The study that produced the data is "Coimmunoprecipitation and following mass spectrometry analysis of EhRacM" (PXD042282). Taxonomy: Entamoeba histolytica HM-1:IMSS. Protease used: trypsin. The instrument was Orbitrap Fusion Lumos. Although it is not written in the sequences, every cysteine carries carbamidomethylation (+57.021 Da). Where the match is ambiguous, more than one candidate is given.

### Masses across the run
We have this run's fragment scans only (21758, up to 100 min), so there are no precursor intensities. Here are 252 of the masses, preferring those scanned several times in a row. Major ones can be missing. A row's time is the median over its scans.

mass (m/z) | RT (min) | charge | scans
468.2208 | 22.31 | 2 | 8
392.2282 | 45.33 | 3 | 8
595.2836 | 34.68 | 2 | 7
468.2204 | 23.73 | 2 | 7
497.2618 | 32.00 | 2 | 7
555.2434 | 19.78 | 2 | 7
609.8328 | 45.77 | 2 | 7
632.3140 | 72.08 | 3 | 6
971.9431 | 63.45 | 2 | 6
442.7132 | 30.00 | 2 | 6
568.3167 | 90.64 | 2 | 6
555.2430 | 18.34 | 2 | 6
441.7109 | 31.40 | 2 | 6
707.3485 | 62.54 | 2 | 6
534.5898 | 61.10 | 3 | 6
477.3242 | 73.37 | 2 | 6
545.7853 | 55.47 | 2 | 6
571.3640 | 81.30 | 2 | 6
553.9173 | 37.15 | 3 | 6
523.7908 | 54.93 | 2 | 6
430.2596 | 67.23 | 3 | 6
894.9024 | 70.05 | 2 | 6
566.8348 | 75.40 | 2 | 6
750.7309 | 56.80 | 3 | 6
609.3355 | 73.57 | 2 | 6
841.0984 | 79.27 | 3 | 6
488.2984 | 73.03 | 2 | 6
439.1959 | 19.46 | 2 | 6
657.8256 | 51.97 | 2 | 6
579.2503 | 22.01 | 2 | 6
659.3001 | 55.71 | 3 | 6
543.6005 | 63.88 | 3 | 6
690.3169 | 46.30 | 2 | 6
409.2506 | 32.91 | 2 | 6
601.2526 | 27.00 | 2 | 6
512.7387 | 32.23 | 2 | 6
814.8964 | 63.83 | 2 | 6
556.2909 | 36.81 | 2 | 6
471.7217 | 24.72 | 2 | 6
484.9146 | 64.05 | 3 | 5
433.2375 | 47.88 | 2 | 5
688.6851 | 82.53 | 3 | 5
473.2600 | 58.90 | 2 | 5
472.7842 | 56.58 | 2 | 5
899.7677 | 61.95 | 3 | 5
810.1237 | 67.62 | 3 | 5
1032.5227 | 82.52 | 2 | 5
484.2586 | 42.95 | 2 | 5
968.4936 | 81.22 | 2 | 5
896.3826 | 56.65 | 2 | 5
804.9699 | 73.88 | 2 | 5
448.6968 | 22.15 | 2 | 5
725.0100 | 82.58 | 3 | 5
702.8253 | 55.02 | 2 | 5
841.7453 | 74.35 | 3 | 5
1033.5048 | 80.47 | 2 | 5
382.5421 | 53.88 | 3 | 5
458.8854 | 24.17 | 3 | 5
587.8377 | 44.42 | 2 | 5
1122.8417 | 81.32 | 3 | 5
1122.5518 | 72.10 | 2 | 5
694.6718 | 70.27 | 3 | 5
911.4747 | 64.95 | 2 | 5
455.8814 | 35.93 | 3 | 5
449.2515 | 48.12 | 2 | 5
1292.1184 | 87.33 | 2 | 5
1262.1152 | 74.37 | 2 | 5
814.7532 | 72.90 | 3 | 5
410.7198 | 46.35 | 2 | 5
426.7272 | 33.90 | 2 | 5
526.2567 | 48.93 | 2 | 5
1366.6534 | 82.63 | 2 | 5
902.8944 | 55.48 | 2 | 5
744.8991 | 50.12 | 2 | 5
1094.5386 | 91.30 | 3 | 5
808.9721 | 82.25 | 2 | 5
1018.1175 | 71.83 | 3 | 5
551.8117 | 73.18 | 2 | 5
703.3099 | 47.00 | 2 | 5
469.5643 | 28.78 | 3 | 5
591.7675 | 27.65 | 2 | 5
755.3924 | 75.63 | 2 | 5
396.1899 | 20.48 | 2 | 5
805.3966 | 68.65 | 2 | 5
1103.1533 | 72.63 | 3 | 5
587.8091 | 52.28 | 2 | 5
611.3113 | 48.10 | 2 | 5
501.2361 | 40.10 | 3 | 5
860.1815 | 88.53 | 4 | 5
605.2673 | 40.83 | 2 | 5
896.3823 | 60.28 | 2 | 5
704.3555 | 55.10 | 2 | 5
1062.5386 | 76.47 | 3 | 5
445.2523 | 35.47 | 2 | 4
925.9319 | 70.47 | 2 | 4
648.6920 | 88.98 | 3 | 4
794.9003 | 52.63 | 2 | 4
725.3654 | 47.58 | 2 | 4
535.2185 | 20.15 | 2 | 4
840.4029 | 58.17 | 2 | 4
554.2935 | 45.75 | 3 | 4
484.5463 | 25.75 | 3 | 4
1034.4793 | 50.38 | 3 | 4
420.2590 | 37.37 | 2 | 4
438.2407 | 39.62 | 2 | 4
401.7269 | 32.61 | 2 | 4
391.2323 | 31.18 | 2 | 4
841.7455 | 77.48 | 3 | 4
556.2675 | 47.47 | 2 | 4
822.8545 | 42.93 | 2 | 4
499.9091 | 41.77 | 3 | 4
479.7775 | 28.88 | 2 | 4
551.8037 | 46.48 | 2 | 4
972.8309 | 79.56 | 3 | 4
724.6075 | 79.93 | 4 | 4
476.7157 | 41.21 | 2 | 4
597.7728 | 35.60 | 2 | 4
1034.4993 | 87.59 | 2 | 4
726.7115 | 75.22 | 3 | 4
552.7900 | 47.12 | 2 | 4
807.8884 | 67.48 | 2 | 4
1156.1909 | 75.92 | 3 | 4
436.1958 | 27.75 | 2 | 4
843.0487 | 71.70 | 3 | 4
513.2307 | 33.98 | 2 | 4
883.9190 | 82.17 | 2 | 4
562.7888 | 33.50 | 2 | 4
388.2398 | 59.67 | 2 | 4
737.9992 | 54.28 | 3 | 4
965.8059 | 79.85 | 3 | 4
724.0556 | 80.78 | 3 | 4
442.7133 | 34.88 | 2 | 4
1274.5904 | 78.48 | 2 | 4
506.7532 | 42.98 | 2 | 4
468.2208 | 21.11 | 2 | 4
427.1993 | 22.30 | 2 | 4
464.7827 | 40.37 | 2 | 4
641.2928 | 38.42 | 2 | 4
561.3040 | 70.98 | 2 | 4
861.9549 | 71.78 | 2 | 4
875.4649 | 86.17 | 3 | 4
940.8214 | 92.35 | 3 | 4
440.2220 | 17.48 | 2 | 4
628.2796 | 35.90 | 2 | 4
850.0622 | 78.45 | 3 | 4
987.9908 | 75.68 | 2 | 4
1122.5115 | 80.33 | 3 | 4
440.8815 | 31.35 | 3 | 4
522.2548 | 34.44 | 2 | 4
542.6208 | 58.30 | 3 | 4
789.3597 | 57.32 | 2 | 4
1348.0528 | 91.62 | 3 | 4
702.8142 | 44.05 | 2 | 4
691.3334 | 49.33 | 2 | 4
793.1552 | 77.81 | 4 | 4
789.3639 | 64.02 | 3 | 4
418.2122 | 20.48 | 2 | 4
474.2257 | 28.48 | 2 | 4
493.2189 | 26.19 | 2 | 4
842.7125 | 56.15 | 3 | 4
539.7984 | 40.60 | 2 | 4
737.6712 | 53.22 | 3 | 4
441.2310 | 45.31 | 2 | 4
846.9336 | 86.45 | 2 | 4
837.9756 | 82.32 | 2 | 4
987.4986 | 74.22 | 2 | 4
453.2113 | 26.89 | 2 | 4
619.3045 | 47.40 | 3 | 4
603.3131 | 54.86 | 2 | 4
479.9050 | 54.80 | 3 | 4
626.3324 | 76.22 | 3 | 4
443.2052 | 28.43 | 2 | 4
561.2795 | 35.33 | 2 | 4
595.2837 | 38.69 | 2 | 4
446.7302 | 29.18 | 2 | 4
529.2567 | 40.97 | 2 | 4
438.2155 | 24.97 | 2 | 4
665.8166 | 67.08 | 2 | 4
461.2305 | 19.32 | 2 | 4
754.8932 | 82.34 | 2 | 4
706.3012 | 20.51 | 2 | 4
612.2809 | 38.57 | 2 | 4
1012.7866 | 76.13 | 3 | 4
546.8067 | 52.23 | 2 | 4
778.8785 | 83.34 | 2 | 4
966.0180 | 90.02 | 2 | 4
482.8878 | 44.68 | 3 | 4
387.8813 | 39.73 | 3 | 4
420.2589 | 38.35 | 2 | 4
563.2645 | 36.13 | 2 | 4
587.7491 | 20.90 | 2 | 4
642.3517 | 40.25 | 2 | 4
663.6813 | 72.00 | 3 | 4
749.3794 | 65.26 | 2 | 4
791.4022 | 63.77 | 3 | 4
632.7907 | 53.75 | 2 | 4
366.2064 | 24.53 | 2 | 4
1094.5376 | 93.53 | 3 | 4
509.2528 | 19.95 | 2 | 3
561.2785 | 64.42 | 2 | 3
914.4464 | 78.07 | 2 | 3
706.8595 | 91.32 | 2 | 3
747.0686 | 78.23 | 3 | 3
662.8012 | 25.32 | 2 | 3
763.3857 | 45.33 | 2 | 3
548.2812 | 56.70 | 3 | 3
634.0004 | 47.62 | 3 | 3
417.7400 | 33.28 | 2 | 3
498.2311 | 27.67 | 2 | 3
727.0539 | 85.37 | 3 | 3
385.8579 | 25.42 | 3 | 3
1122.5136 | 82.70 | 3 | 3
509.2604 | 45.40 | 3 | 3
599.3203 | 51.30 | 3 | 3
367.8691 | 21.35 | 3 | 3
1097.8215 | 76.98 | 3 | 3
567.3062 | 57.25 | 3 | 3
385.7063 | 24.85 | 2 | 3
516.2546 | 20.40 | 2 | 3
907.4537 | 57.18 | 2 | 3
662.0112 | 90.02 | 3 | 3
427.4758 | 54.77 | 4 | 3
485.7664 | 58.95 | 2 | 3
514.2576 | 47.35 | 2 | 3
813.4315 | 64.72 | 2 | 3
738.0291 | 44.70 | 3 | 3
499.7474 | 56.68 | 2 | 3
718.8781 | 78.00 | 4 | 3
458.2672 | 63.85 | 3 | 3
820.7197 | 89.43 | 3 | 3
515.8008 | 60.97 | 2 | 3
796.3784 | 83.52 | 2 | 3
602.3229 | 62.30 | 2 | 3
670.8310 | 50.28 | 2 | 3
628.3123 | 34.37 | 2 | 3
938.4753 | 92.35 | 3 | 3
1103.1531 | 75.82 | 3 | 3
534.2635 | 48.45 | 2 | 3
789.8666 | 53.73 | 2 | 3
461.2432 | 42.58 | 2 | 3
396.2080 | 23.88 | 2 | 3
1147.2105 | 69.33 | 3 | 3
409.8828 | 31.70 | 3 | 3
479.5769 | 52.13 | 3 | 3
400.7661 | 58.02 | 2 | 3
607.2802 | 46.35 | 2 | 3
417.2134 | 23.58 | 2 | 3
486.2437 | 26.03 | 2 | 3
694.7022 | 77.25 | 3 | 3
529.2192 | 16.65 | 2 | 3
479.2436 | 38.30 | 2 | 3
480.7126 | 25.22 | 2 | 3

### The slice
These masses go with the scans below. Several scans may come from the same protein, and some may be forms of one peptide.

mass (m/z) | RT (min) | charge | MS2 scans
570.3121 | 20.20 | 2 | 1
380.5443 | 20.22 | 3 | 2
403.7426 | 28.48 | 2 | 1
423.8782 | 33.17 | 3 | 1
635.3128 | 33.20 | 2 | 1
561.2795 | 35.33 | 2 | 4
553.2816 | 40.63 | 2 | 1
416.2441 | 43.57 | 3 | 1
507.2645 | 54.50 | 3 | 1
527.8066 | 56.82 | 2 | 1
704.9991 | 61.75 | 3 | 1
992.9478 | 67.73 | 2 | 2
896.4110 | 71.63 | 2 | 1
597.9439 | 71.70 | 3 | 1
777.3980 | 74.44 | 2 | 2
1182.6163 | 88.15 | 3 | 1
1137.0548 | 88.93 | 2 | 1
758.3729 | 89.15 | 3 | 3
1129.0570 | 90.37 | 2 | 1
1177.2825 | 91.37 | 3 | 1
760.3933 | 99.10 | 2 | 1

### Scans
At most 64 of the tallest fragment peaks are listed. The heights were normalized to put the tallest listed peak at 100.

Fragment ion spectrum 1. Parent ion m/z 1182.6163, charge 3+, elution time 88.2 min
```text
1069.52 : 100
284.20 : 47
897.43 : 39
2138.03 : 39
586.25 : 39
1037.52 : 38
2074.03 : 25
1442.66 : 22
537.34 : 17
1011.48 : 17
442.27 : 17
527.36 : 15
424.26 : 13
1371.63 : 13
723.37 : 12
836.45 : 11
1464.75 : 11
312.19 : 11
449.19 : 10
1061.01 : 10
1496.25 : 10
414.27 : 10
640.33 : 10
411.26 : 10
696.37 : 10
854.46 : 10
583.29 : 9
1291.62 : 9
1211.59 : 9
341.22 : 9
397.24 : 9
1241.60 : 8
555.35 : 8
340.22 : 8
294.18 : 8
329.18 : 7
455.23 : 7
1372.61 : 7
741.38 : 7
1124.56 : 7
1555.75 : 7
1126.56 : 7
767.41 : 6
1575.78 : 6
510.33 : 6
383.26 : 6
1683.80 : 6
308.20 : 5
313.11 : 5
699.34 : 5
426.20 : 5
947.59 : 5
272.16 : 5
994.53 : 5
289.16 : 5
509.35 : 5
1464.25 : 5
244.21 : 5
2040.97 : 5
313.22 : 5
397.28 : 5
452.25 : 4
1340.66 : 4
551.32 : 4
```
Putative peptide: GLLLGTPTLVNDTIPPIM[+15.9949]QIACSLNPTIHCNR
Confidence in the match: 99%
From: Type A flavoprotein, putative (EHI_096710, B1N2F9)
Matched peaks: 289.16 y2+; 449.19 y3+; 586.25 y4+; 699.34 y5+; 897.43 y7+; 1011.48 y8+; 1124.56 y9+; 1211.59 y10+; 1371.63 y11+; 1442.66 y12+; 1555.75 y13+; 1683.80 y14+; 2040.97 y17+; 2138.03 y18+; 1069.52 y18++; 1340.66 y23++; 1496.25 y26++; 284.20 b3+; 397.28 b4+; 555.35 b6+; 2074.03 y18-CH4SO+; 1037.52 y18-CH4SO++; 1061.01 y18-NH3++; 1464.25 y26-CH4SO++; 537.34 b6-H2O+; 947.59 b10-H2O+; 527.36 a6+; 272.16 int. LGT; 294.18 int. PTL-H2O; 308.20 int. IPP; 312.19 int. PTL; 411.26 int. PTLV; 455.23 int. PPIM[+15.9949]; 583.29 int. PPIM[+15.9949]Q; 640.33 int. PTLVND; 696.37 int. PPIM[+15.9949]QI; 1464.75 y26-CH4SO++ M+1

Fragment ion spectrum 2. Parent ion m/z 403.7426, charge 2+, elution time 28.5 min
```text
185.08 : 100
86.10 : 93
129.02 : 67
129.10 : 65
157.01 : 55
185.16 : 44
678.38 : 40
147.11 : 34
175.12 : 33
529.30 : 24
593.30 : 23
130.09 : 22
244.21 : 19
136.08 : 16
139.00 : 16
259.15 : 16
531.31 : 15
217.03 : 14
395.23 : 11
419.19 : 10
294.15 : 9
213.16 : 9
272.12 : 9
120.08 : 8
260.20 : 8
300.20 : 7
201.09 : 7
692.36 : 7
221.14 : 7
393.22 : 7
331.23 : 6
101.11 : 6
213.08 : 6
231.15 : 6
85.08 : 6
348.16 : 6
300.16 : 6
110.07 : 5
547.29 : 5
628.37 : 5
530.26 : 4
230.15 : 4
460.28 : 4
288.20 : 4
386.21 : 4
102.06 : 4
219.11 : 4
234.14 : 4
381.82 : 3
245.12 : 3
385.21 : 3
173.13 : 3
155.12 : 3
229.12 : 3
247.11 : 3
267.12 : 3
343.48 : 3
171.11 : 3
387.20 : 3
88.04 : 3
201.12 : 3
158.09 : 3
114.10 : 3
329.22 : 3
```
Putative peptide: KFAEALK
Confidence in the match: 99%
From: Type A flavoprotein, putative (EHI_096710, B1N2F9)
Matched peaks: 147.11 y1+; 260.20 y2+; 331.23 y3+; 460.28 y4+; 531.31 y5+; 678.38 y6+; 547.29 b5+; 129.10 y1-H2O+; 130.09 y1-NH3+; 530.26 b5-NH3+; 101.11 a1+; 395.23 p-NH3++; 272.12 int. AEA; 348.16 int. FAE; 385.21 int. AEAL; 419.19 int. FAEA; 86.10 immonium L/I; 102.06 immonium E; 120.08 immonium F

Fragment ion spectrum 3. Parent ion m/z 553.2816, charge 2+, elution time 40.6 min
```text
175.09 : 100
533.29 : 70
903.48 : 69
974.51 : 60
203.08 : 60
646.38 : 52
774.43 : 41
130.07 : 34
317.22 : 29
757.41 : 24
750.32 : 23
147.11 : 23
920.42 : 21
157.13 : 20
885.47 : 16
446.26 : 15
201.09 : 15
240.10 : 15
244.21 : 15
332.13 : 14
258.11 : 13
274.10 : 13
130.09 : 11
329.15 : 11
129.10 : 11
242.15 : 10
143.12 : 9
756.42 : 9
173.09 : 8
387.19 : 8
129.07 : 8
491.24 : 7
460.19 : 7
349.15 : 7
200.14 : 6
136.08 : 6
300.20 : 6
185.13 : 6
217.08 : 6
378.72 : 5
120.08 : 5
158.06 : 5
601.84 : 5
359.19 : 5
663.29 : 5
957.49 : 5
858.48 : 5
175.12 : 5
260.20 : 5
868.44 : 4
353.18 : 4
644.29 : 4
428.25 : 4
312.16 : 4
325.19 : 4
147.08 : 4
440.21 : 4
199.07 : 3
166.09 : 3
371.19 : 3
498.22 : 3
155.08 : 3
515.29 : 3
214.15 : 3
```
Putative peptide: MAEQISEGIK
Confidence in the match: 99%
From: Type A flavoprotein, putative (EHI_096710, B1N2F9)
Matched peaks: 147.11 y1+; 260.20 y2+; 317.22 y3+; 446.26 y4+; 533.29 y5+; 646.38 y6+; 774.43 y7+; 903.48 y8+; 974.51 y9+; 203.08 b2+; 332.13 b3+; 460.19 b4+; 129.10 y1-H2O+; 130.09 y1-NH3+; 428.25 y4-H2O+; 515.29 y5-H2O+; 756.42 y7-H2O+; 757.41 y7-NH3+; 378.72 y7-H2O++; 885.47 y8-H2O+; 957.49 y9-NH3+; 175.09 a2+; 173.09 int. AE-CO; 199.07 int. SE-H2O; 201.09 int. AE; 214.15 int. QI-CO; 217.08 int. SE; 240.10 int. EQ-H2O; 242.15 int. QI; 258.11 int. EQ; 274.10 int. SEG; 329.15 int. AEQ; 353.18 int. EQI-H2O; 371.19 int. EQI; 387.19 int. ISEG

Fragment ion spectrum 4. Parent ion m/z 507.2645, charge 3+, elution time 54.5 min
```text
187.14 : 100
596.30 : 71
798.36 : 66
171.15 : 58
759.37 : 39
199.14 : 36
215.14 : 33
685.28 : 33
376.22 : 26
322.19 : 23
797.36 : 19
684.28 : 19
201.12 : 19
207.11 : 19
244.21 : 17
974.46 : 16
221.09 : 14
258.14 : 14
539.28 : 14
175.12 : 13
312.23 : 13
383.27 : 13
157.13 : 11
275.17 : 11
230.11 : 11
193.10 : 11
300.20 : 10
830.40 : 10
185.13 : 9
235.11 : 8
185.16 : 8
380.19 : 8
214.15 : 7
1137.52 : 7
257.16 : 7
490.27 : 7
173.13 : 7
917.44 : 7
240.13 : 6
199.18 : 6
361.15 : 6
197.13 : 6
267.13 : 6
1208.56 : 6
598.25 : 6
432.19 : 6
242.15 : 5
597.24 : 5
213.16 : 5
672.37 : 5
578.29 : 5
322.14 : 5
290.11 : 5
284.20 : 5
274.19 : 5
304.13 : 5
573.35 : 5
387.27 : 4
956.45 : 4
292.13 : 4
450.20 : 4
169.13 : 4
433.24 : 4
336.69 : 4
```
Putative peptide: VVIAYGSAYGYTQK
Confidence in the match: 99%
From: Type A flavoprotein, putative (EHI_096710, B1N2F9)
Matched peaks: 275.17 y2+; 376.22 y3+; 539.28 y4+; 596.30 y5+; 759.37 y6+; 380.19 y6++; 830.40 y7+; 917.44 y8+; 974.46 y9+; 1137.52 y10+; 1208.56 y11+; 199.14 b2+; 312.23 b3+; 383.27 b4+; 257.16 y2-H2O+; 258.14 y2-NH3+; 578.29 y5-H2O+; 956.45 y9-H2O+; 672.37 b7-H2O+; 171.15 a2+; 284.20 int. VIA; 292.13 int. AYG; 304.13 int. SAY-H2O; 322.14 int. SAY; 450.20 int. GYTQ

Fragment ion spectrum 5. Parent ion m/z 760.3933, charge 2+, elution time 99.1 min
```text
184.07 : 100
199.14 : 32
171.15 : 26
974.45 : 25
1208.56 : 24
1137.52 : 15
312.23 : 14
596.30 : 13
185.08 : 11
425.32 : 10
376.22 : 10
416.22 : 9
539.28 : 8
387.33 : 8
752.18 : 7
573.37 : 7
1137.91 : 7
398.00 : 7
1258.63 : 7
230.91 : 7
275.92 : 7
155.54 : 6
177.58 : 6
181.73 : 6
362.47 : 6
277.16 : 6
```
Same neutral mass as scan 4, at another charge, but 45 min later. Shared peaks include that scan's b2+, b3+, y3+, y4+, y5+, y9+, y10+ and y11+.
Putative peptide: VVIAYGSAYGYTQK
Confidence in the match: 99%
From: Type A flavoprotein, putative (EHI_096710, B1N2F9)
Matched peaks: 376.22 y3+; 539.28 y4+; 596.30 y5+; 974.45 y9+; 1137.52 y10+; 1208.56 y11+; 199.14 b2+; 312.23 b3+; 171.15 a2+

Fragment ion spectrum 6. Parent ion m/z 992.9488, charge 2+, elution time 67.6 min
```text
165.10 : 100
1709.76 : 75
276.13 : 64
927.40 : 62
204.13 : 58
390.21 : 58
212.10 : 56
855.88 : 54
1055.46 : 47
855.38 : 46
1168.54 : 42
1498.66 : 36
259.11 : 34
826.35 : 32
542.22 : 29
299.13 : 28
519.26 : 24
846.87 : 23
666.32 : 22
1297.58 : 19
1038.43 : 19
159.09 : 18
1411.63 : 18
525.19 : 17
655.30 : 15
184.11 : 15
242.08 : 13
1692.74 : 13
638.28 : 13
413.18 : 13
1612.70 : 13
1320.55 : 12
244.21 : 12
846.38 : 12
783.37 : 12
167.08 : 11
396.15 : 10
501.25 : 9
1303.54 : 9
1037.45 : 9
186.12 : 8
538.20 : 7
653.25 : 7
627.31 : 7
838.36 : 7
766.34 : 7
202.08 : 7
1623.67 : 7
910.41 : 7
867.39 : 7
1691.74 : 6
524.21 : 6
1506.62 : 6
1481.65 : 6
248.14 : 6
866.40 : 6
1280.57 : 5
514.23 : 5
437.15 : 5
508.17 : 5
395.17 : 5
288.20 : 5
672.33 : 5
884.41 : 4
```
Putative peptide: FQPNSNELQTCFEWGK
Confidence in the match: 99%
From: Type A flavoprotein, putative (EHI_096710, B1N2F9)
Matched peaks: 204.13 y2+; 390.21 y3+; 519.26 y4+; 666.32 y5+; 826.35 y6+; 927.40 y7+; 1055.46 y8+; 1168.54 y9+; 1297.58 y10+; 1411.63 y11+; 1498.66 y12+; 1612.70 y13+; 1709.76 y14+; 855.38 y14++; 276.13 b2+; 186.12 y2-H2O+; 501.25 y4-H2O+; 1037.45 y8-H2O+; 1038.43 y8-NH3+; 1691.74 y14-H2O+; 1692.74 y14-NH3+; 846.38 y14-H2O++; 846.87 y14-NH3++; 910.41 y15-H2O++; 259.11 b2-NH3+; 248.14 a2+; 184.11 int. PN-CO; 202.08 int. NS; 212.10 int. PN; 299.13 int. PNS; 413.18 int. PNSN; 437.15 int. CFE; 538.20 int. TCFE; 542.22 int. PNSNE; 655.30 int. PNSNEL; 159.09 immonium W; 855.88 y14++ M+1

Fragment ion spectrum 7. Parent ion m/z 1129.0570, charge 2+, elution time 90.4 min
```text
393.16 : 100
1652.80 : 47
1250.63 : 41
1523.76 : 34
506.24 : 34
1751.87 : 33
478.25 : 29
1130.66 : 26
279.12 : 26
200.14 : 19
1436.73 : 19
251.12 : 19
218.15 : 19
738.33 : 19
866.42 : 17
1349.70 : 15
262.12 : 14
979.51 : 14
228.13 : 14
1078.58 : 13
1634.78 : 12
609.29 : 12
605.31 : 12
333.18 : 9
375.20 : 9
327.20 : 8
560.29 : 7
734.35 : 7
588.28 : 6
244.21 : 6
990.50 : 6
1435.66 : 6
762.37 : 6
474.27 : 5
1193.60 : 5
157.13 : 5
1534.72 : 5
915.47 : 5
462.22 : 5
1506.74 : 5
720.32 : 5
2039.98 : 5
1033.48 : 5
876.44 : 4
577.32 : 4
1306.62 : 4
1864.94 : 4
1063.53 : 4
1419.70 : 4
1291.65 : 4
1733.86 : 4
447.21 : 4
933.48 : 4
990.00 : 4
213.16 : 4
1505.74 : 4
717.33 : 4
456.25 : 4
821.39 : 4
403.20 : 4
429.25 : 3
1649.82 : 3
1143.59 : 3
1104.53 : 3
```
Putative peptide: MFNIVESSVGDVLKEFEDAK
Confidence in the match: 99%
From: Type A flavoprotein, putative (EHI_096710, B1N2F9)
Matched peaks: 218.15 y2+; 333.18 y3+; 462.22 y4+; 609.29 y5+; 738.33 y6+; 866.42 y7+; 979.51 y8+; 1078.58 y9+; 1193.60 y10+; 1250.63 y11+; 1349.70 y12+; 1436.73 y13+; 1523.76 y14+; 1652.80 y15+; 1751.87 y16+; 876.44 y16++; 1864.94 y17+; 990.00 y18++; 1063.53 y19++; 279.12 b2+; 393.16 b3+; 506.24 b4+; 605.31 b5+; 734.35 b6+; 821.39 b7+; 2039.98 b18+; 200.14 y2-H2O+; 720.32 y6-H2O+; 1419.70 y13-NH3+; 1505.74 y14-H2O+; 1506.74 y14-NH3+; 1634.78 y15-H2O+; 1733.86 y16-H2O+; 588.28 b5-NH3+; 717.33 b6-NH3+; 251.12 a2+; 478.25 a4+; 577.32 a5+; 213.16 int. IV; 228.13 int. NI; 262.12 int. FN; 327.20 int. NIV; 375.20 int. FNI; 456.25 int. NIVE; 474.27 int. FNIV; 990.50 y18++ M+1

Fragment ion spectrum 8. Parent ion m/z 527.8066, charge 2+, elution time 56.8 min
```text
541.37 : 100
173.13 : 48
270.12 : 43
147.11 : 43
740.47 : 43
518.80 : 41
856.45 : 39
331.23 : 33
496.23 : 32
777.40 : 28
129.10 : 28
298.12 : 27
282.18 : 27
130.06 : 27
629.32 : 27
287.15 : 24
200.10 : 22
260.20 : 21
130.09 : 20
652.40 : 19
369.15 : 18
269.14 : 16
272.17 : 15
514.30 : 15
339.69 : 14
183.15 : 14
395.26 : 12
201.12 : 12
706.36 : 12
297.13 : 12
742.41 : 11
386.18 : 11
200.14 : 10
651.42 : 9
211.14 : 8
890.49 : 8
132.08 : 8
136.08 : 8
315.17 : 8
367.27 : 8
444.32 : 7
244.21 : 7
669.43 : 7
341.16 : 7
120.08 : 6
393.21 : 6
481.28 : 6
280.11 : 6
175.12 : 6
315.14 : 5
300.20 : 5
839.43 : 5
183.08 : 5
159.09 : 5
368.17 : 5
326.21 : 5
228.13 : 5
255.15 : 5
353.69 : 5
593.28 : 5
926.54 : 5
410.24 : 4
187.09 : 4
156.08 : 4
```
Putative peptide: QWAQPIALK
Confidence in the match: 99%
From: Type A flavoprotein, putative (EHI_096710, B1N2F9)
Matched peaks: 147.11 y1+; 260.20 y2+; 331.23 y3+; 444.32 y4+; 541.37 y5+; 669.43 y6+; 740.47 y7+; 926.54 y8+; 315.14 b2+; 386.18 b3+; 129.10 y1-H2O+; 130.09 y1-NH3+; 652.40 y6-NH3+; 297.13 b2-H2O+; 298.12 b2-NH3+; 368.17 b3-H2O+; 369.15 b3-NH3+; 496.23 b4-H2O+; 593.28 b5-H2O+; 706.36 b6-H2O+; 777.40 b7-H2O+; 890.49 b8-H2O+; 287.15 a2+; 518.80 p-H2O++; 183.15 int. PI-CO; 200.10 int. AQ; 211.14 int. PI; 282.18 int. PIA; 395.26 int. PIAL; 410.24 int. AQPI; 159.09 immonium W
Probable co-eluting peptide: SINIDLEPR (2+), giving 175.12 y1+; 201.12 b2+; 272.17 y2+; 315.17 b3+; 514.30 y4+; 629.32 y5+; 742.41 y6+; 856.45 y7+

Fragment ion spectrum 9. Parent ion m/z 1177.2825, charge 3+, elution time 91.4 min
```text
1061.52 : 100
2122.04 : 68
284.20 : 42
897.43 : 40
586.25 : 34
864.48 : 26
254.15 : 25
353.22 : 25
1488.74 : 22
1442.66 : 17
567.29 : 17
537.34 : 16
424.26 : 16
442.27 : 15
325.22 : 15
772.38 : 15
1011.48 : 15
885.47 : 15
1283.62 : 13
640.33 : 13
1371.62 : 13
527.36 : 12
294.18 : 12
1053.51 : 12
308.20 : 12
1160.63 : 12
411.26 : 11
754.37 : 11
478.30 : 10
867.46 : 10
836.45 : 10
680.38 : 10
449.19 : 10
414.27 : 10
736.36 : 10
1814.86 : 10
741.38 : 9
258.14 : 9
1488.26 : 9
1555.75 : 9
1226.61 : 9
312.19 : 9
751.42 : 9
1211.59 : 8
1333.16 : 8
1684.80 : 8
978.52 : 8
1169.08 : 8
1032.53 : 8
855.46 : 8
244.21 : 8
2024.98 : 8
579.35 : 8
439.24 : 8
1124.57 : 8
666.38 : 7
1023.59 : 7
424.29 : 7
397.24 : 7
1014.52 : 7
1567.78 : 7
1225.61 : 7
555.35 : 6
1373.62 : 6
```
Against scan 1, this peptide measures about 16.00 Da lighter. Recurring here: scan 1's y4+, y7+, y8+, y9+, y10+, y11+, y12+ and y13+. Moved by the same mass, divided by the ion's charge: scan 1's y17+ to 2024.98, y18+ to 2122.04, y18++ to 1061.52, y26++ to 1488.26.
Putative peptide: GLLLGTPTLVNDTIPPIMQIACSLNPTIHCNR
Confidence in the match: 90%
From: Type A flavoprotein, putative (EHI_096710, B1N2F9)
Matched peaks: 449.19 y3+; 586.25 y4+; 897.43 y7+; 1011.48 y8+; 1124.57 y9+; 1211.59 y10+; 1371.62 y11+; 1442.66 y12+; 1555.75 y13+; 1814.86 y15+; 2024.98 y17+; 2122.04 y18+; 1061.52 y18++; 1488.26 y26++; 284.20 b3+; 555.35 b6+; 537.34 b6-H2O+; 527.36 a6+; 294.18 int. PTL-H2O; 308.20 int. IPP; 312.19 int. PTL; 411.26 int. PTLV; 439.24 int. PPIM; 567.29 int. PPIMQ; 640.33 int. PTLVND; 680.38 int. PPIMQI

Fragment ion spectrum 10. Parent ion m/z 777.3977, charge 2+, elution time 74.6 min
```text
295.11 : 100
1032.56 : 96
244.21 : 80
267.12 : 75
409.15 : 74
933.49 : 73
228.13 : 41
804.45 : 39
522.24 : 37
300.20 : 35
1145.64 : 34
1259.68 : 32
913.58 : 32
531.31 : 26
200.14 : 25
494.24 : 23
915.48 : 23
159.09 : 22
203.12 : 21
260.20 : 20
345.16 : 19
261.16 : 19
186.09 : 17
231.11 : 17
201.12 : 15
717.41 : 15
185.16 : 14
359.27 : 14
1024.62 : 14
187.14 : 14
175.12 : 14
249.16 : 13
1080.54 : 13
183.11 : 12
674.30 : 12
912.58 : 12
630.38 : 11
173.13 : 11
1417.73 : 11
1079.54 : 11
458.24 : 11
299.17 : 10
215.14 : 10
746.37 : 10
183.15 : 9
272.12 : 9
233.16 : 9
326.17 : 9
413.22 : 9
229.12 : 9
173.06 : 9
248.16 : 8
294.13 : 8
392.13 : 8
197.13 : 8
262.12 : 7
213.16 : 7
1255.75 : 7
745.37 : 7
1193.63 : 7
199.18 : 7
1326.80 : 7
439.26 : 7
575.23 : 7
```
Putative peptide: M[+15.9949]FNIVESSVGDVLK
Confidence in the match: 99%
From: Type A flavoprotein, putative (EHI_096710, B1N2F9)
Matched peaks: 260.20 y2+; 359.27 y3+; 531.31 y5+; 630.38 y6+; 717.41 y7+; 804.45 y8+; 933.49 y9+; 1032.56 y10+; 1145.64 y11+; 1259.68 y12+; 295.11 b2+; 409.15 b3+; 522.24 b4+; 915.48 y9-H2O+; 458.24 y9-H2O++; 231.11 b2-CH4SO+; 345.16 b3-CH4SO+; 392.13 b3-NH3+; 267.12 a2+; 494.24 a4+; 173.06 int. GD; 185.16 int. IV-CO; 200.14 int. NI-CO; 201.12 int. VE-CO; 213.16 int. IV; 228.13 int. NI; 229.12 int. VE; 262.12 int. FN; 272.12 int. VGD

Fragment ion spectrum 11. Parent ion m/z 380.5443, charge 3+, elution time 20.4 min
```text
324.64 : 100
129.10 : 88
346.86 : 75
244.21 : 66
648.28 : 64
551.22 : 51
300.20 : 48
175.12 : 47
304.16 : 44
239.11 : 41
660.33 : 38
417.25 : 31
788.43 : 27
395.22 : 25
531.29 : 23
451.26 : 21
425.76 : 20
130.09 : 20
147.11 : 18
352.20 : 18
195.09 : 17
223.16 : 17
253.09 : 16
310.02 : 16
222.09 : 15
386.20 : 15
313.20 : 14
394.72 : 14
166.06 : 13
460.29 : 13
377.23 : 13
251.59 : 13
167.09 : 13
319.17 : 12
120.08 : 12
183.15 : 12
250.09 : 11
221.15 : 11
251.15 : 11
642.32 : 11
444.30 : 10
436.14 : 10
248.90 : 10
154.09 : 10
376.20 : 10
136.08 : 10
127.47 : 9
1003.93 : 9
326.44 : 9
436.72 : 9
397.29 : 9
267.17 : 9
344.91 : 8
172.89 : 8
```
Putative peptide: THIKENIER
Confidence in the match: 99%
From: Type A flavoprotein, putative (EHI_096710, B1N2F9)
Matched peaks: 175.12 y1+; 304.16 y2+; 417.25 y3+; 531.29 y4+; 660.33 y5+; 788.43 y6+; 394.72 y6++; 451.26 y7++; 346.86 y8+++; 239.11 b2+; 352.20 b3+; 642.32 y5-H2O+; 386.20 y6-NH3++

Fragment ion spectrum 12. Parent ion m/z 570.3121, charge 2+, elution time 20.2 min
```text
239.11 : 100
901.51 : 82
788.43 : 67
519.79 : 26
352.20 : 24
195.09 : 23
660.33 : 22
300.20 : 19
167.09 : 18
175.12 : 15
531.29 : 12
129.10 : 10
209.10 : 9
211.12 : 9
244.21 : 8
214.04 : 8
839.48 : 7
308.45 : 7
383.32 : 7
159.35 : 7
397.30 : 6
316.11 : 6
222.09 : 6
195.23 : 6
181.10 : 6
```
The same neutral mass as scan 11, in a different charge state and at about the same time. The peaks in common include that scan's b2+, b3+, y1+, y4+, y5+ and y6+.
Putative peptide: THIKENIER
Confidence in the match: 99%
From: Type A flavoprotein, putative (EHI_096710, B1N2F9)
Matched peaks: 175.12 y1+; 531.29 y4+; 660.33 y5+; 788.43 y6+; 901.51 y7+; 519.79 y8++; 239.11 b2+; 352.20 b3+; 211.12 a2+

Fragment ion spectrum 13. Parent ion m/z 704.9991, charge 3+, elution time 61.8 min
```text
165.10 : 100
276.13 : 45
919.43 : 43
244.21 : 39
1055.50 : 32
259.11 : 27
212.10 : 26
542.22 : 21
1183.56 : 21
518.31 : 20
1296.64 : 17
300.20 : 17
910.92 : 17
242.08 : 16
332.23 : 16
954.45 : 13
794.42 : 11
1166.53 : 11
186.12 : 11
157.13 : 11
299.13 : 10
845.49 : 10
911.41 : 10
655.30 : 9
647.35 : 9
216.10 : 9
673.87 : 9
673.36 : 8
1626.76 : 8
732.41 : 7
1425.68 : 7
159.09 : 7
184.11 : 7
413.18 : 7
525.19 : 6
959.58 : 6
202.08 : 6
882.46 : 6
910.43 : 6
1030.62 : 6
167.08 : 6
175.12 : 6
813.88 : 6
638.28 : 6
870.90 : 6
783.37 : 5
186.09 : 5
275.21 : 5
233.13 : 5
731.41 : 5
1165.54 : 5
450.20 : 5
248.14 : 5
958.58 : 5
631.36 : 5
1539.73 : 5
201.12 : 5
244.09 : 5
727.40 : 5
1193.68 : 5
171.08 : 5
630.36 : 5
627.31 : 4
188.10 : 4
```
Compared with scan 6, the neutral mass is about 128.09 Da heavier. Shared peaks include scan 6's b2+. Moved by the same mass: that scan's y2+ to 332.23 (y3+ here), y3+ to 518.31 (y4+ here), y4+ to 647.35 (y5+ here), y5+ to 794.42 (y6+ here), y6+ to 954.45 (y7+ here).
Putative peptide: FQPNSNELQTCFEWGKK
Confidence in the match: 99%
From: Type A flavoprotein, putative (EHI_096710, B1N2F9)
Matched peaks: 275.21 y2+; 332.23 y3+; 518.31 y4+; 647.35 y5+; 794.42 y6+; 954.45 y7+; 1055.50 y8+; 1183.56 y9+; 1296.64 y10+; 1425.68 y11+; 1539.73 y12+; 1626.76 y13+; 813.88 y13++; 870.90 y14++; 919.43 y15++; 276.13 b2+; 1165.54 y9-H2O+; 1166.53 y9-NH3+; 910.43 y15-H2O++; 910.92 y15-NH3++; 259.11 b2-NH3+; 248.14 a2+; 184.11 int. PN-CO; 186.12 int. GK; 202.08 int. NS; 212.10 int. PN; 216.10 int. NE-CO; 244.09 int. NE; 299.13 int. PNS; 413.18 int. PNSN; 542.22 int. PNSNE; 655.30 int. PNSNEL; 159.09 immonium W

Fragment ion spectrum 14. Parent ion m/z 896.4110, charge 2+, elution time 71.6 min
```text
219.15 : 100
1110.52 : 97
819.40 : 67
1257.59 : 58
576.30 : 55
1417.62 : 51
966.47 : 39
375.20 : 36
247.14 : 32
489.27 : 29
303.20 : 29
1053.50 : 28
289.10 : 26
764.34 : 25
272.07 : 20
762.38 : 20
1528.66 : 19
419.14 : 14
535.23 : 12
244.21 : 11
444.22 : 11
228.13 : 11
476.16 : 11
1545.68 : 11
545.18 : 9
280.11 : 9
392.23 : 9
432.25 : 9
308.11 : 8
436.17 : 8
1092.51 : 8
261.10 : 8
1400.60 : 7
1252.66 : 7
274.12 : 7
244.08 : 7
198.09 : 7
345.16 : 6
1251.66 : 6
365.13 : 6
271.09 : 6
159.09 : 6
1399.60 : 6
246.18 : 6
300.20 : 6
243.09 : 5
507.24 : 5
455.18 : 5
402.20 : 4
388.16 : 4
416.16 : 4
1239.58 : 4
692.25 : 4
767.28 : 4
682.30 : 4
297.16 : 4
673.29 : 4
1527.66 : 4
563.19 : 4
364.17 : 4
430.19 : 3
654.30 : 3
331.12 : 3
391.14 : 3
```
Putative peptide: FVQCFGSFGWSGEGVK
Confidence in the match: 99%
From: Type A flavoprotein, putative (EHI_096710, B1N2F9)
Matched peaks: 246.18 y2+; 303.20 y3+; 432.25 y4+; 489.27 y5+; 576.30 y6+; 762.38 y7+; 819.40 y8+; 966.47 y9+; 1053.50 y10+; 1110.52 y11+; 1257.59 y12+; 1417.62 y13+; 1545.68 y14+; 247.14 b2+; 375.20 b3+; 535.23 b4+; 682.30 b5+; 1092.51 y11-H2O+; 1239.58 y12-H2O+; 1399.60 y13-H2O+; 1400.60 y13-NH3+; 1527.66 y14-H2O+; 764.34 y14-H2O++; 219.15 a2+; 507.24 a4+; 654.30 a5+; 228.13 int. VQ; 261.10 int. QC-CO; 274.12 int. WS; 280.11 int. CF-CO; 289.10 int. QC; 308.11 int. CF; 365.13 int. CFG; 388.16 int. VQC; 436.17 int. QCF; 159.09 immonium W

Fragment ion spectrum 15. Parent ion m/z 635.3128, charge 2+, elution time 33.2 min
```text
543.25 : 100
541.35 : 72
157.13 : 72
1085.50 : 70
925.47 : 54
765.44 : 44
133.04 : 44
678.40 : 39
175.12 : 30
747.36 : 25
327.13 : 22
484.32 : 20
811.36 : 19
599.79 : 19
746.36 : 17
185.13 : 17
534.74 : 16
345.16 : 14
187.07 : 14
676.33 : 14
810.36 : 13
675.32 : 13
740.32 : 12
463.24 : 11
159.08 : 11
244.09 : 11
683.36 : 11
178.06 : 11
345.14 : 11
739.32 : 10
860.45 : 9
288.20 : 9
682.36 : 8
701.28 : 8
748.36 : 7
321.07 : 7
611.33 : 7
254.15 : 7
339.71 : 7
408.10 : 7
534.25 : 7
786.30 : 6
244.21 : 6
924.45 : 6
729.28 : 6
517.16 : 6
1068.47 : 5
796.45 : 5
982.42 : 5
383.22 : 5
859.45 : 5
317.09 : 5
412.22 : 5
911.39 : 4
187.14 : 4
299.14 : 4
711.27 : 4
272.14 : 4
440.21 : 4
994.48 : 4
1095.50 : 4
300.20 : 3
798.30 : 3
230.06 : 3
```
Putative peptide: AICCSHGPVLR
Confidence in the match: 99%
From: Type A flavoprotein, putative (EHI_096710, B1N2F9)
Matched peaks: 175.12 y1+; 288.20 y2+; 484.32 y4+; 541.35 y5+; 678.40 y6+; 339.71 y6++; 765.44 y7+; 383.22 y7++; 925.47 y8+; 463.24 y8++; 1085.50 y9+; 543.25 y9++; 599.79 y10++; 185.13 b2+; 345.16 b3+; 729.28 b6+; 786.30 b7+; 982.42 b9+; 1095.50 b10+; 1068.47 y9-NH3+; 534.25 y9-H2O++; 534.74 y9-NH3++; 711.27 b6-H2O+; 157.13 a2+; 701.28 a6+; 254.15 int. GPV; 321.07 int. CC; 408.10 int. CCS; 133.04 immonium C(cam)
Probable co-eluting peptide: DAGTIAGM[+15.9949]NVM[+15.9949]R (2+), giving 187.07 b2+; 244.09 b3+; 345.14 b4+; 739.32 y6+; 810.36 y7+

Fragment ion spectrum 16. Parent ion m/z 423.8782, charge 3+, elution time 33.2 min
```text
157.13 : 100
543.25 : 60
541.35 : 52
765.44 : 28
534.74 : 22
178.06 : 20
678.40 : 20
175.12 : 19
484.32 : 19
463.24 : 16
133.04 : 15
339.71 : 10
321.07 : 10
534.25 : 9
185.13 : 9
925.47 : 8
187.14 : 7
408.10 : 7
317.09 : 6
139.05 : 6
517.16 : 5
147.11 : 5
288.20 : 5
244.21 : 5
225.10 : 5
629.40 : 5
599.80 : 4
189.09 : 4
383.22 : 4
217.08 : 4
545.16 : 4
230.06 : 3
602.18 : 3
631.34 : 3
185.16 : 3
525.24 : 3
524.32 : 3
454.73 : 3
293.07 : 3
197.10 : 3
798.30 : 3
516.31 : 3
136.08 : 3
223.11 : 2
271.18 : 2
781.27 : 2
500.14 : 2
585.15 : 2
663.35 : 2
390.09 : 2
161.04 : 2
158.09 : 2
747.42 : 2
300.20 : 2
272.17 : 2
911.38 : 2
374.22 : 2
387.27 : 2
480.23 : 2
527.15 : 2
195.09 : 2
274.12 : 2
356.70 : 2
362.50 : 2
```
Same neutral mass as scan 15, in a different charge state and at about the same time. Recurring here: that scan's y6+, y6++, y7+, y7++, y8+, y8++, y9++ and y10++.
Putative peptide: AICCSHGPVLR
Confidence in the match: 99%
From: Type A flavoprotein, putative (EHI_096710, B1N2F9)
Matched peaks: 175.12 y1+; 288.20 y2+; 387.27 y3+; 484.32 y4+; 541.35 y5+; 271.18 y5++; 678.40 y6+; 339.71 y6++; 765.44 y7+; 383.22 y7++; 925.47 y8+; 463.24 y8++; 543.25 y9++; 362.50 y9+++; 599.80 y10++; 185.13 b2+; 158.09 y1-NH3+; 524.32 y5-NH3+; 747.42 y7-H2O+; 374.22 y7-H2O++; 454.73 y8-NH3++; 534.25 y9-H2O++; 534.74 y9-NH3++; 157.13 a2+; 195.09 int. HG; 197.10 int. SH-CO; 225.10 int. SH; 274.12 int. IC; 293.07 int. CC-CO; 321.07 int. CC; 390.09 int. CCS-H2O; 408.10 int. CCS; 545.16 int. CCSH; 133.04 immonium C(cam)

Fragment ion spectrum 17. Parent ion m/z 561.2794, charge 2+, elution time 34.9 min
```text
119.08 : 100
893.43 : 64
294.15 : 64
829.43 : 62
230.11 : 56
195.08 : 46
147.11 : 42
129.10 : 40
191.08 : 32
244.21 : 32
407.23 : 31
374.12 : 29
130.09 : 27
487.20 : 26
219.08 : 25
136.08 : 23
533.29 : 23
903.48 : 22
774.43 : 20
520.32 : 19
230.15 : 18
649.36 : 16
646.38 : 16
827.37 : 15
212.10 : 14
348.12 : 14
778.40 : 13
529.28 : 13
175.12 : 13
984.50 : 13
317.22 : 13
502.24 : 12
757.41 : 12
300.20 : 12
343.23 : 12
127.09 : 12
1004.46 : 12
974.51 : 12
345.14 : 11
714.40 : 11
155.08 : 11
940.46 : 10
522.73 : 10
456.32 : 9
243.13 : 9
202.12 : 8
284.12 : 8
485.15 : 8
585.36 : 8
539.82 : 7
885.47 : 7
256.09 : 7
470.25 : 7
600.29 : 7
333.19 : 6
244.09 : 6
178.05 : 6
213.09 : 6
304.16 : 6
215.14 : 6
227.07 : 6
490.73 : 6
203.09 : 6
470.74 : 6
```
Relative to scan 3, this peptide measures about 16.00 Da heavier. Shared peaks include scan 3's y1+, y3+, y5+, y6+, y7+, y8+ and y9+. Shifted by that mass: scan 3's b2+ to 219.08, b3+ to 348.12.
Putative peptide: M[+15.9949]AEQISEGIK
Confidence in the match: 99%
From: Type A flavoprotein, putative (EHI_096710, B1N2F9)
Matched peaks: 147.11 y1+; 317.22 y3+; 533.29 y5+; 646.38 y6+; 774.43 y7+; 903.48 y8+; 974.51 y9+; 219.08 b2+; 348.12 b3+; 129.10 y1-H2O+; 130.09 y1-NH3+; 757.41 y7-NH3+; 885.47 y8-H2O+; 155.08 b2-CH4SO+; 284.12 b3-CH4SO+; 191.08 a2+; 529.28 p-CH4SO++

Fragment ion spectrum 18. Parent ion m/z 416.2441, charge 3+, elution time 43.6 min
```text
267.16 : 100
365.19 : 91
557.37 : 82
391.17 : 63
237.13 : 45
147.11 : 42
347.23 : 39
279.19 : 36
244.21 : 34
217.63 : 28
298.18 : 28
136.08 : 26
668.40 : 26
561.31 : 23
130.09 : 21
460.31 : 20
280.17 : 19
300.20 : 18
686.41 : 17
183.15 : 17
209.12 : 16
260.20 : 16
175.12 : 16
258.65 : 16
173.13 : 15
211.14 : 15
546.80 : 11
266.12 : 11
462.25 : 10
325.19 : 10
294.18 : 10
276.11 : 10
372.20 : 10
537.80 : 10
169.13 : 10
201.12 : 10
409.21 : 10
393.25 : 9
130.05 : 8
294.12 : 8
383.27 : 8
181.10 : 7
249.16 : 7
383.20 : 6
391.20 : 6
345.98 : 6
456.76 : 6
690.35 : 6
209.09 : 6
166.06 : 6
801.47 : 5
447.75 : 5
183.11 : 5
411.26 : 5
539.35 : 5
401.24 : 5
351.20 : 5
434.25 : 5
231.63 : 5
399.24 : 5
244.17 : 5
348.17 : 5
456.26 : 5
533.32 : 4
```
Putative peptide: VHQPVEPLSIK
Confidence in the match: 99%
From: Type A flavoprotein, putative (EHI_096710, B1N2F9)
Matched peaks: 147.11 y1+; 260.20 y2+; 347.23 y3+; 460.31 y4+; 557.37 y5+; 279.19 y5++; 686.41 y6+; 237.13 b2+; 365.19 b3+; 462.25 b4+; 231.63 b4++; 561.31 b5+; 690.35 b6+; 130.09 y1-NH3+; 539.35 y5-H2O+; 668.40 y6-H2O+; 348.17 b3-NH3+; 434.25 a4+; 533.32 a5+; 173.13 int. LS-CO; 183.11 int. LS-H2O; 183.15 int. PL-CO; 201.12 int. LS; 211.14 int. PL; 266.12 int. HQ; 280.17 int. PLS-H2O; 298.18 int. PLS; 325.19 int. QPV; 411.26 int. PLSI

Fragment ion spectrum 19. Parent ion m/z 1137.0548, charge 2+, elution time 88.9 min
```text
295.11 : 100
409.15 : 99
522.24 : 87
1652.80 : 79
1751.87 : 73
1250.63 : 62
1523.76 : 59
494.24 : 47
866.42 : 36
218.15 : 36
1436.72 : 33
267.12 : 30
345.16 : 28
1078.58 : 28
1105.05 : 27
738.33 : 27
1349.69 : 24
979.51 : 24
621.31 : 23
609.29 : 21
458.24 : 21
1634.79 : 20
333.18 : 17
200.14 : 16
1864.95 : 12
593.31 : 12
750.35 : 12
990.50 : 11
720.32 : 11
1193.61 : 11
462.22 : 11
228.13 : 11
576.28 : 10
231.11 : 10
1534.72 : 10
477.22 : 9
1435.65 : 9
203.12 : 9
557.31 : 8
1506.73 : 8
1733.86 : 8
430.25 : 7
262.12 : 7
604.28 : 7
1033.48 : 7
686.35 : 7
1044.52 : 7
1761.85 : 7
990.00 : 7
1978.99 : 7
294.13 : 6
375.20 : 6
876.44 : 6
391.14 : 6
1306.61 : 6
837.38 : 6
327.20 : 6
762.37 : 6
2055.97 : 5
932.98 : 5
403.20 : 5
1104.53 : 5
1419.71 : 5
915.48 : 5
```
Against scan 7, the neutral mass is about 16.00 Da heavier. The peaks in common include scan 7's y12+, y13+, y14+, y15+, y16+, y16++, y17+ and y18++. Shifted by that mass: that scan's b2+ to 295.11, b3+ to 409.15, b4+ to 522.24, b5+ to 621.31, b6+ to 750.35.
Putative peptide: M[+15.9949]FNIVESSVGDVLKEFEDAK
Confidence in the match: 99%
From: Type A flavoprotein, putative (EHI_096710, B1N2F9)
Matched peaks: 218.15 y2+; 333.18 y3+; 462.22 y4+; 609.29 y5+; 738.33 y6+; 866.42 y7+; 979.51 y8+; 1078.58 y9+; 1193.61 y10+; 1250.63 y11+; 1349.69 y12+; 1436.72 y13+; 1523.76 y14+; 1652.80 y15+; 1751.87 y16+; 876.44 y16++; 1864.95 y17+; 932.98 y17++; 1978.99 y18+; 990.00 y18++; 295.11 b2+; 409.15 b3+; 522.24 b4+; 621.31 b5+; 750.35 b6+; 837.38 b7+; 2055.97 b18+; 200.14 y2-H2O+; 720.32 y6-H2O+; 1419.71 y13-NH3+; 1506.73 y14-NH3+; 1634.79 y15-H2O+; 1733.86 y16-H2O+; 231.11 b2-CH4SO+; 345.16 b3-CH4SO+; 391.14 b3-H2O+; 458.24 b4-CH4SO+; 557.31 b5-CH4SO+; 604.28 b5-NH3+; 686.35 b6-CH4SO+; 267.12 a2+; 494.24 a4+; 593.31 a5+; 1105.05 p-CH4SO++; 228.13 int. NI; 262.12 int. FN; 327.20 int. NIV; 375.20 int. FNI; 990.50 y18++ M+1

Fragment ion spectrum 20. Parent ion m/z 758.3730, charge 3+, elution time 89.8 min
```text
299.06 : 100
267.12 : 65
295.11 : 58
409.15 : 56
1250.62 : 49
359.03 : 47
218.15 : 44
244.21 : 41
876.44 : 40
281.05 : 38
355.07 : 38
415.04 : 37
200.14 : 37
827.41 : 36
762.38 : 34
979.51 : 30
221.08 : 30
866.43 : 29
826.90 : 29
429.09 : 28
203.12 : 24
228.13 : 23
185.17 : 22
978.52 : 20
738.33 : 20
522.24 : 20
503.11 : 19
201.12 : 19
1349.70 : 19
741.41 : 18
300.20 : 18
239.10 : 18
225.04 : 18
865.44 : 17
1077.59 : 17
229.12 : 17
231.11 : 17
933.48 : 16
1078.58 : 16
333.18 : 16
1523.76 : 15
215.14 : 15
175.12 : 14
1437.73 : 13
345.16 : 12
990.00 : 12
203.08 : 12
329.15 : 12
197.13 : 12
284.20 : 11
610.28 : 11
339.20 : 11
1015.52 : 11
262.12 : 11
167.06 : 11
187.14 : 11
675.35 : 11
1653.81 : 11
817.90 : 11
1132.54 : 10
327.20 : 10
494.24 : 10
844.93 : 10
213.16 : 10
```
The same neutral mass as scan 19, in a different charge state. The peaks in common include scan 19's y7+, y8+, y9+, y11+, y12+, y14+, y16++ and y18++.
Putative peptide: M[+15.9949]FNIVESSVGDVLKEFEDAK
Confidence in the match: 99%
From: Type A flavoprotein, putative (EHI_096710, B1N2F9)
Matched peaks: 218.15 y2+; 333.18 y3+; 738.33 y6+; 866.43 y7+; 979.51 y8+; 1078.58 y9+; 1250.62 y11+; 1349.70 y12+; 675.35 y12++; 1523.76 y14+; 762.38 y14++; 826.90 y15++; 876.44 y16++; 990.00 y18++; 295.11 b2+; 409.15 b3+; 522.24 b4+; 200.14 y2-H2O+; 201.12 y2-NH3+; 817.90 y15-H2O++; 231.11 b2-CH4SO+; 345.16 b3-CH4SO+; 267.12 a2+; 494.24 a4+; 327.20 int. NIV; 827.41 y15++ M+1

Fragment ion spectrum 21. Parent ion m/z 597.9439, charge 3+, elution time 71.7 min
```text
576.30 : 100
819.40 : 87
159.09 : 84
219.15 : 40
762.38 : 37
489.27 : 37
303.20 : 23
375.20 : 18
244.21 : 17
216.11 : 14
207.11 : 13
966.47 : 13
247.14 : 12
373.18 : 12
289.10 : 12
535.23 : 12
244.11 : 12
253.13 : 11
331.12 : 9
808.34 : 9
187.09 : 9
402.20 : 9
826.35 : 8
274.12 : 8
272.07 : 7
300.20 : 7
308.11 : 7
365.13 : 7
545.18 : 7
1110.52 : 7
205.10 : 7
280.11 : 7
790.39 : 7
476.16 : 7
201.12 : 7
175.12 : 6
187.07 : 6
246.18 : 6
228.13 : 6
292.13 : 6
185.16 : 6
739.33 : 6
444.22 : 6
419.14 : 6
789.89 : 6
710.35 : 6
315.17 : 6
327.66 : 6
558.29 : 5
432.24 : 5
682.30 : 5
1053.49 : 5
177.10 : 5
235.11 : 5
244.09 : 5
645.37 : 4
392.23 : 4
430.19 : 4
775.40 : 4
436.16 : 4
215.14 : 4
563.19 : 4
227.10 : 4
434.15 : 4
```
Same neutral mass as scan 14, at another charge and at about the same time. The peaks in common include scan 14's y4+, y5+, y6+, y7+, y8+, y9+, y10+ and y11+.
Putative peptide: FVQCFGSFGWSGEGVK
Confidence in the match: 99%
From: Type A flavoprotein, putative (EHI_096710, B1N2F9)
Matched peaks: 246.18 y2+; 303.20 y3+; 432.24 y4+; 489.27 y5+; 576.30 y6+; 762.38 y7+; 819.40 y8+; 966.47 y9+; 1053.49 y10+; 1110.52 y11+; 247.14 b2+; 375.20 b3+; 535.23 b4+; 682.30 b5+; 739.33 b6+; 826.35 b7+; 558.29 y6-H2O+; 373.18 y7-NH3++; 808.34 b7-H2O+; 219.15 a2+; 177.10 int. FG-CO; 187.07 int. GE; 205.10 int. FG; 207.11 int. SF-CO; 216.11 int. GW-CO; 228.13 int. VQ; 235.11 int. SF; 244.09 int. GEG; 244.11 int. GW; 274.12 int. WS; 280.11 int. CF-CO; 289.10 int. QC; 292.13 int. FGS; 308.11 int. CF; 331.12 int. SGEG; 365.13 int. CFG; 436.16 int. QCF; 159.09 immonium W

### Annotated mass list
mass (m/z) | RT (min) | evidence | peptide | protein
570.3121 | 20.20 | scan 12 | THIKENIER | Type A flavoprotein, putative (B1N2F9)
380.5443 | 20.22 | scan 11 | THIKENIER | Type A flavoprotein, putative (B1N2F9)
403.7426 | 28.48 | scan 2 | KFAEALK | Type A flavoprotein, putative (B1N2F9)
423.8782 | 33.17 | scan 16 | AICCSHGPVLR | Type A flavoprotein, putative (B1N2F9)
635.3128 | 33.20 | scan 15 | AICCSHGPVLR | Type A flavoprotein, putative (B1N2F9)
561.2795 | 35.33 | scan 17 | M[+15.9949]AEQISEGIK | Type A flavoprotein, putative (B1N2F9)
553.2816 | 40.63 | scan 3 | MAEQISEGIK | Type A flavoprotein, putative (B1N2F9)
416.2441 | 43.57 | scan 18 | VHQPVEPLSIK | Type A flavoprotein, putative (B1N2F9)
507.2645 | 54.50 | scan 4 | VVIAYGSAYGYTQK | Type A flavoprotein, putative (B1N2F9)
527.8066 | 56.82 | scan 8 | QWAQPIALK | Type A flavoprotein, putative (B1N2F9)
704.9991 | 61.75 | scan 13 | FQPNSNELQTCFEWGKK | Type A flavoprotein, putative (B1N2F9)
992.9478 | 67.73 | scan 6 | FQPNSNELQTCFEWGK | Type A flavoprotein, putative (B1N2F9)
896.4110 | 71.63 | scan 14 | FVQCFGSFGWSGEGVK | Type A flavoprotein, putative (B1N2F9)
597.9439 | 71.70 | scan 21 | FVQCFGSFGWSGEGVK | Type A flavoprotein, putative (B1N2F9)
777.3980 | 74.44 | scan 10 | M[+15.9949]FNIVESSVGDVLK | Type A flavoprotein, putative (B1N2F9)
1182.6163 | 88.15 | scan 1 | GLLLGTPTLVNDTIPPIM[+15.9949]QIACSLNPTIHCNR | Type A flavoprotein, putative (B1N2F9)
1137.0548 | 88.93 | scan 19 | M[+15.9949]FNIVESSVGDVLKEFEDAK | Type A flavoprotein, putative (B1N2F9)
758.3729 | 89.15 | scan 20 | M[+15.9949]FNIVESSVGDVLKEFEDAK | Type A flavoprotein, putative (B1N2F9)
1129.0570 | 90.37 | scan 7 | MFNIVESSVGDVLKEFEDAK | Type A flavoprotein, putative (B1N2F9)
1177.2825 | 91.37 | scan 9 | GLLLGTPTLVNDTIPPIMQIACSLNPTIHCNR | Type A flavoprotein, putative (B1N2F9)
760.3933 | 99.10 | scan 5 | VVIAYGSAYGYTQK | Type A flavoprotein, putative (B1N2F9)

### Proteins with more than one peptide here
- Scans 1, 2, 3, 4, 5, 6, 7, 8, 9, 10, 11, 12, 13, 14, 15, 16, 17, 18, 19, 20 and 21: 13 peptides of Type A flavoprotein, putative (EHI_096710, B1N2F9). These scans cover residues 230-249, 252-260, 263-286, 294-361 and 372-405 of its 406 residues.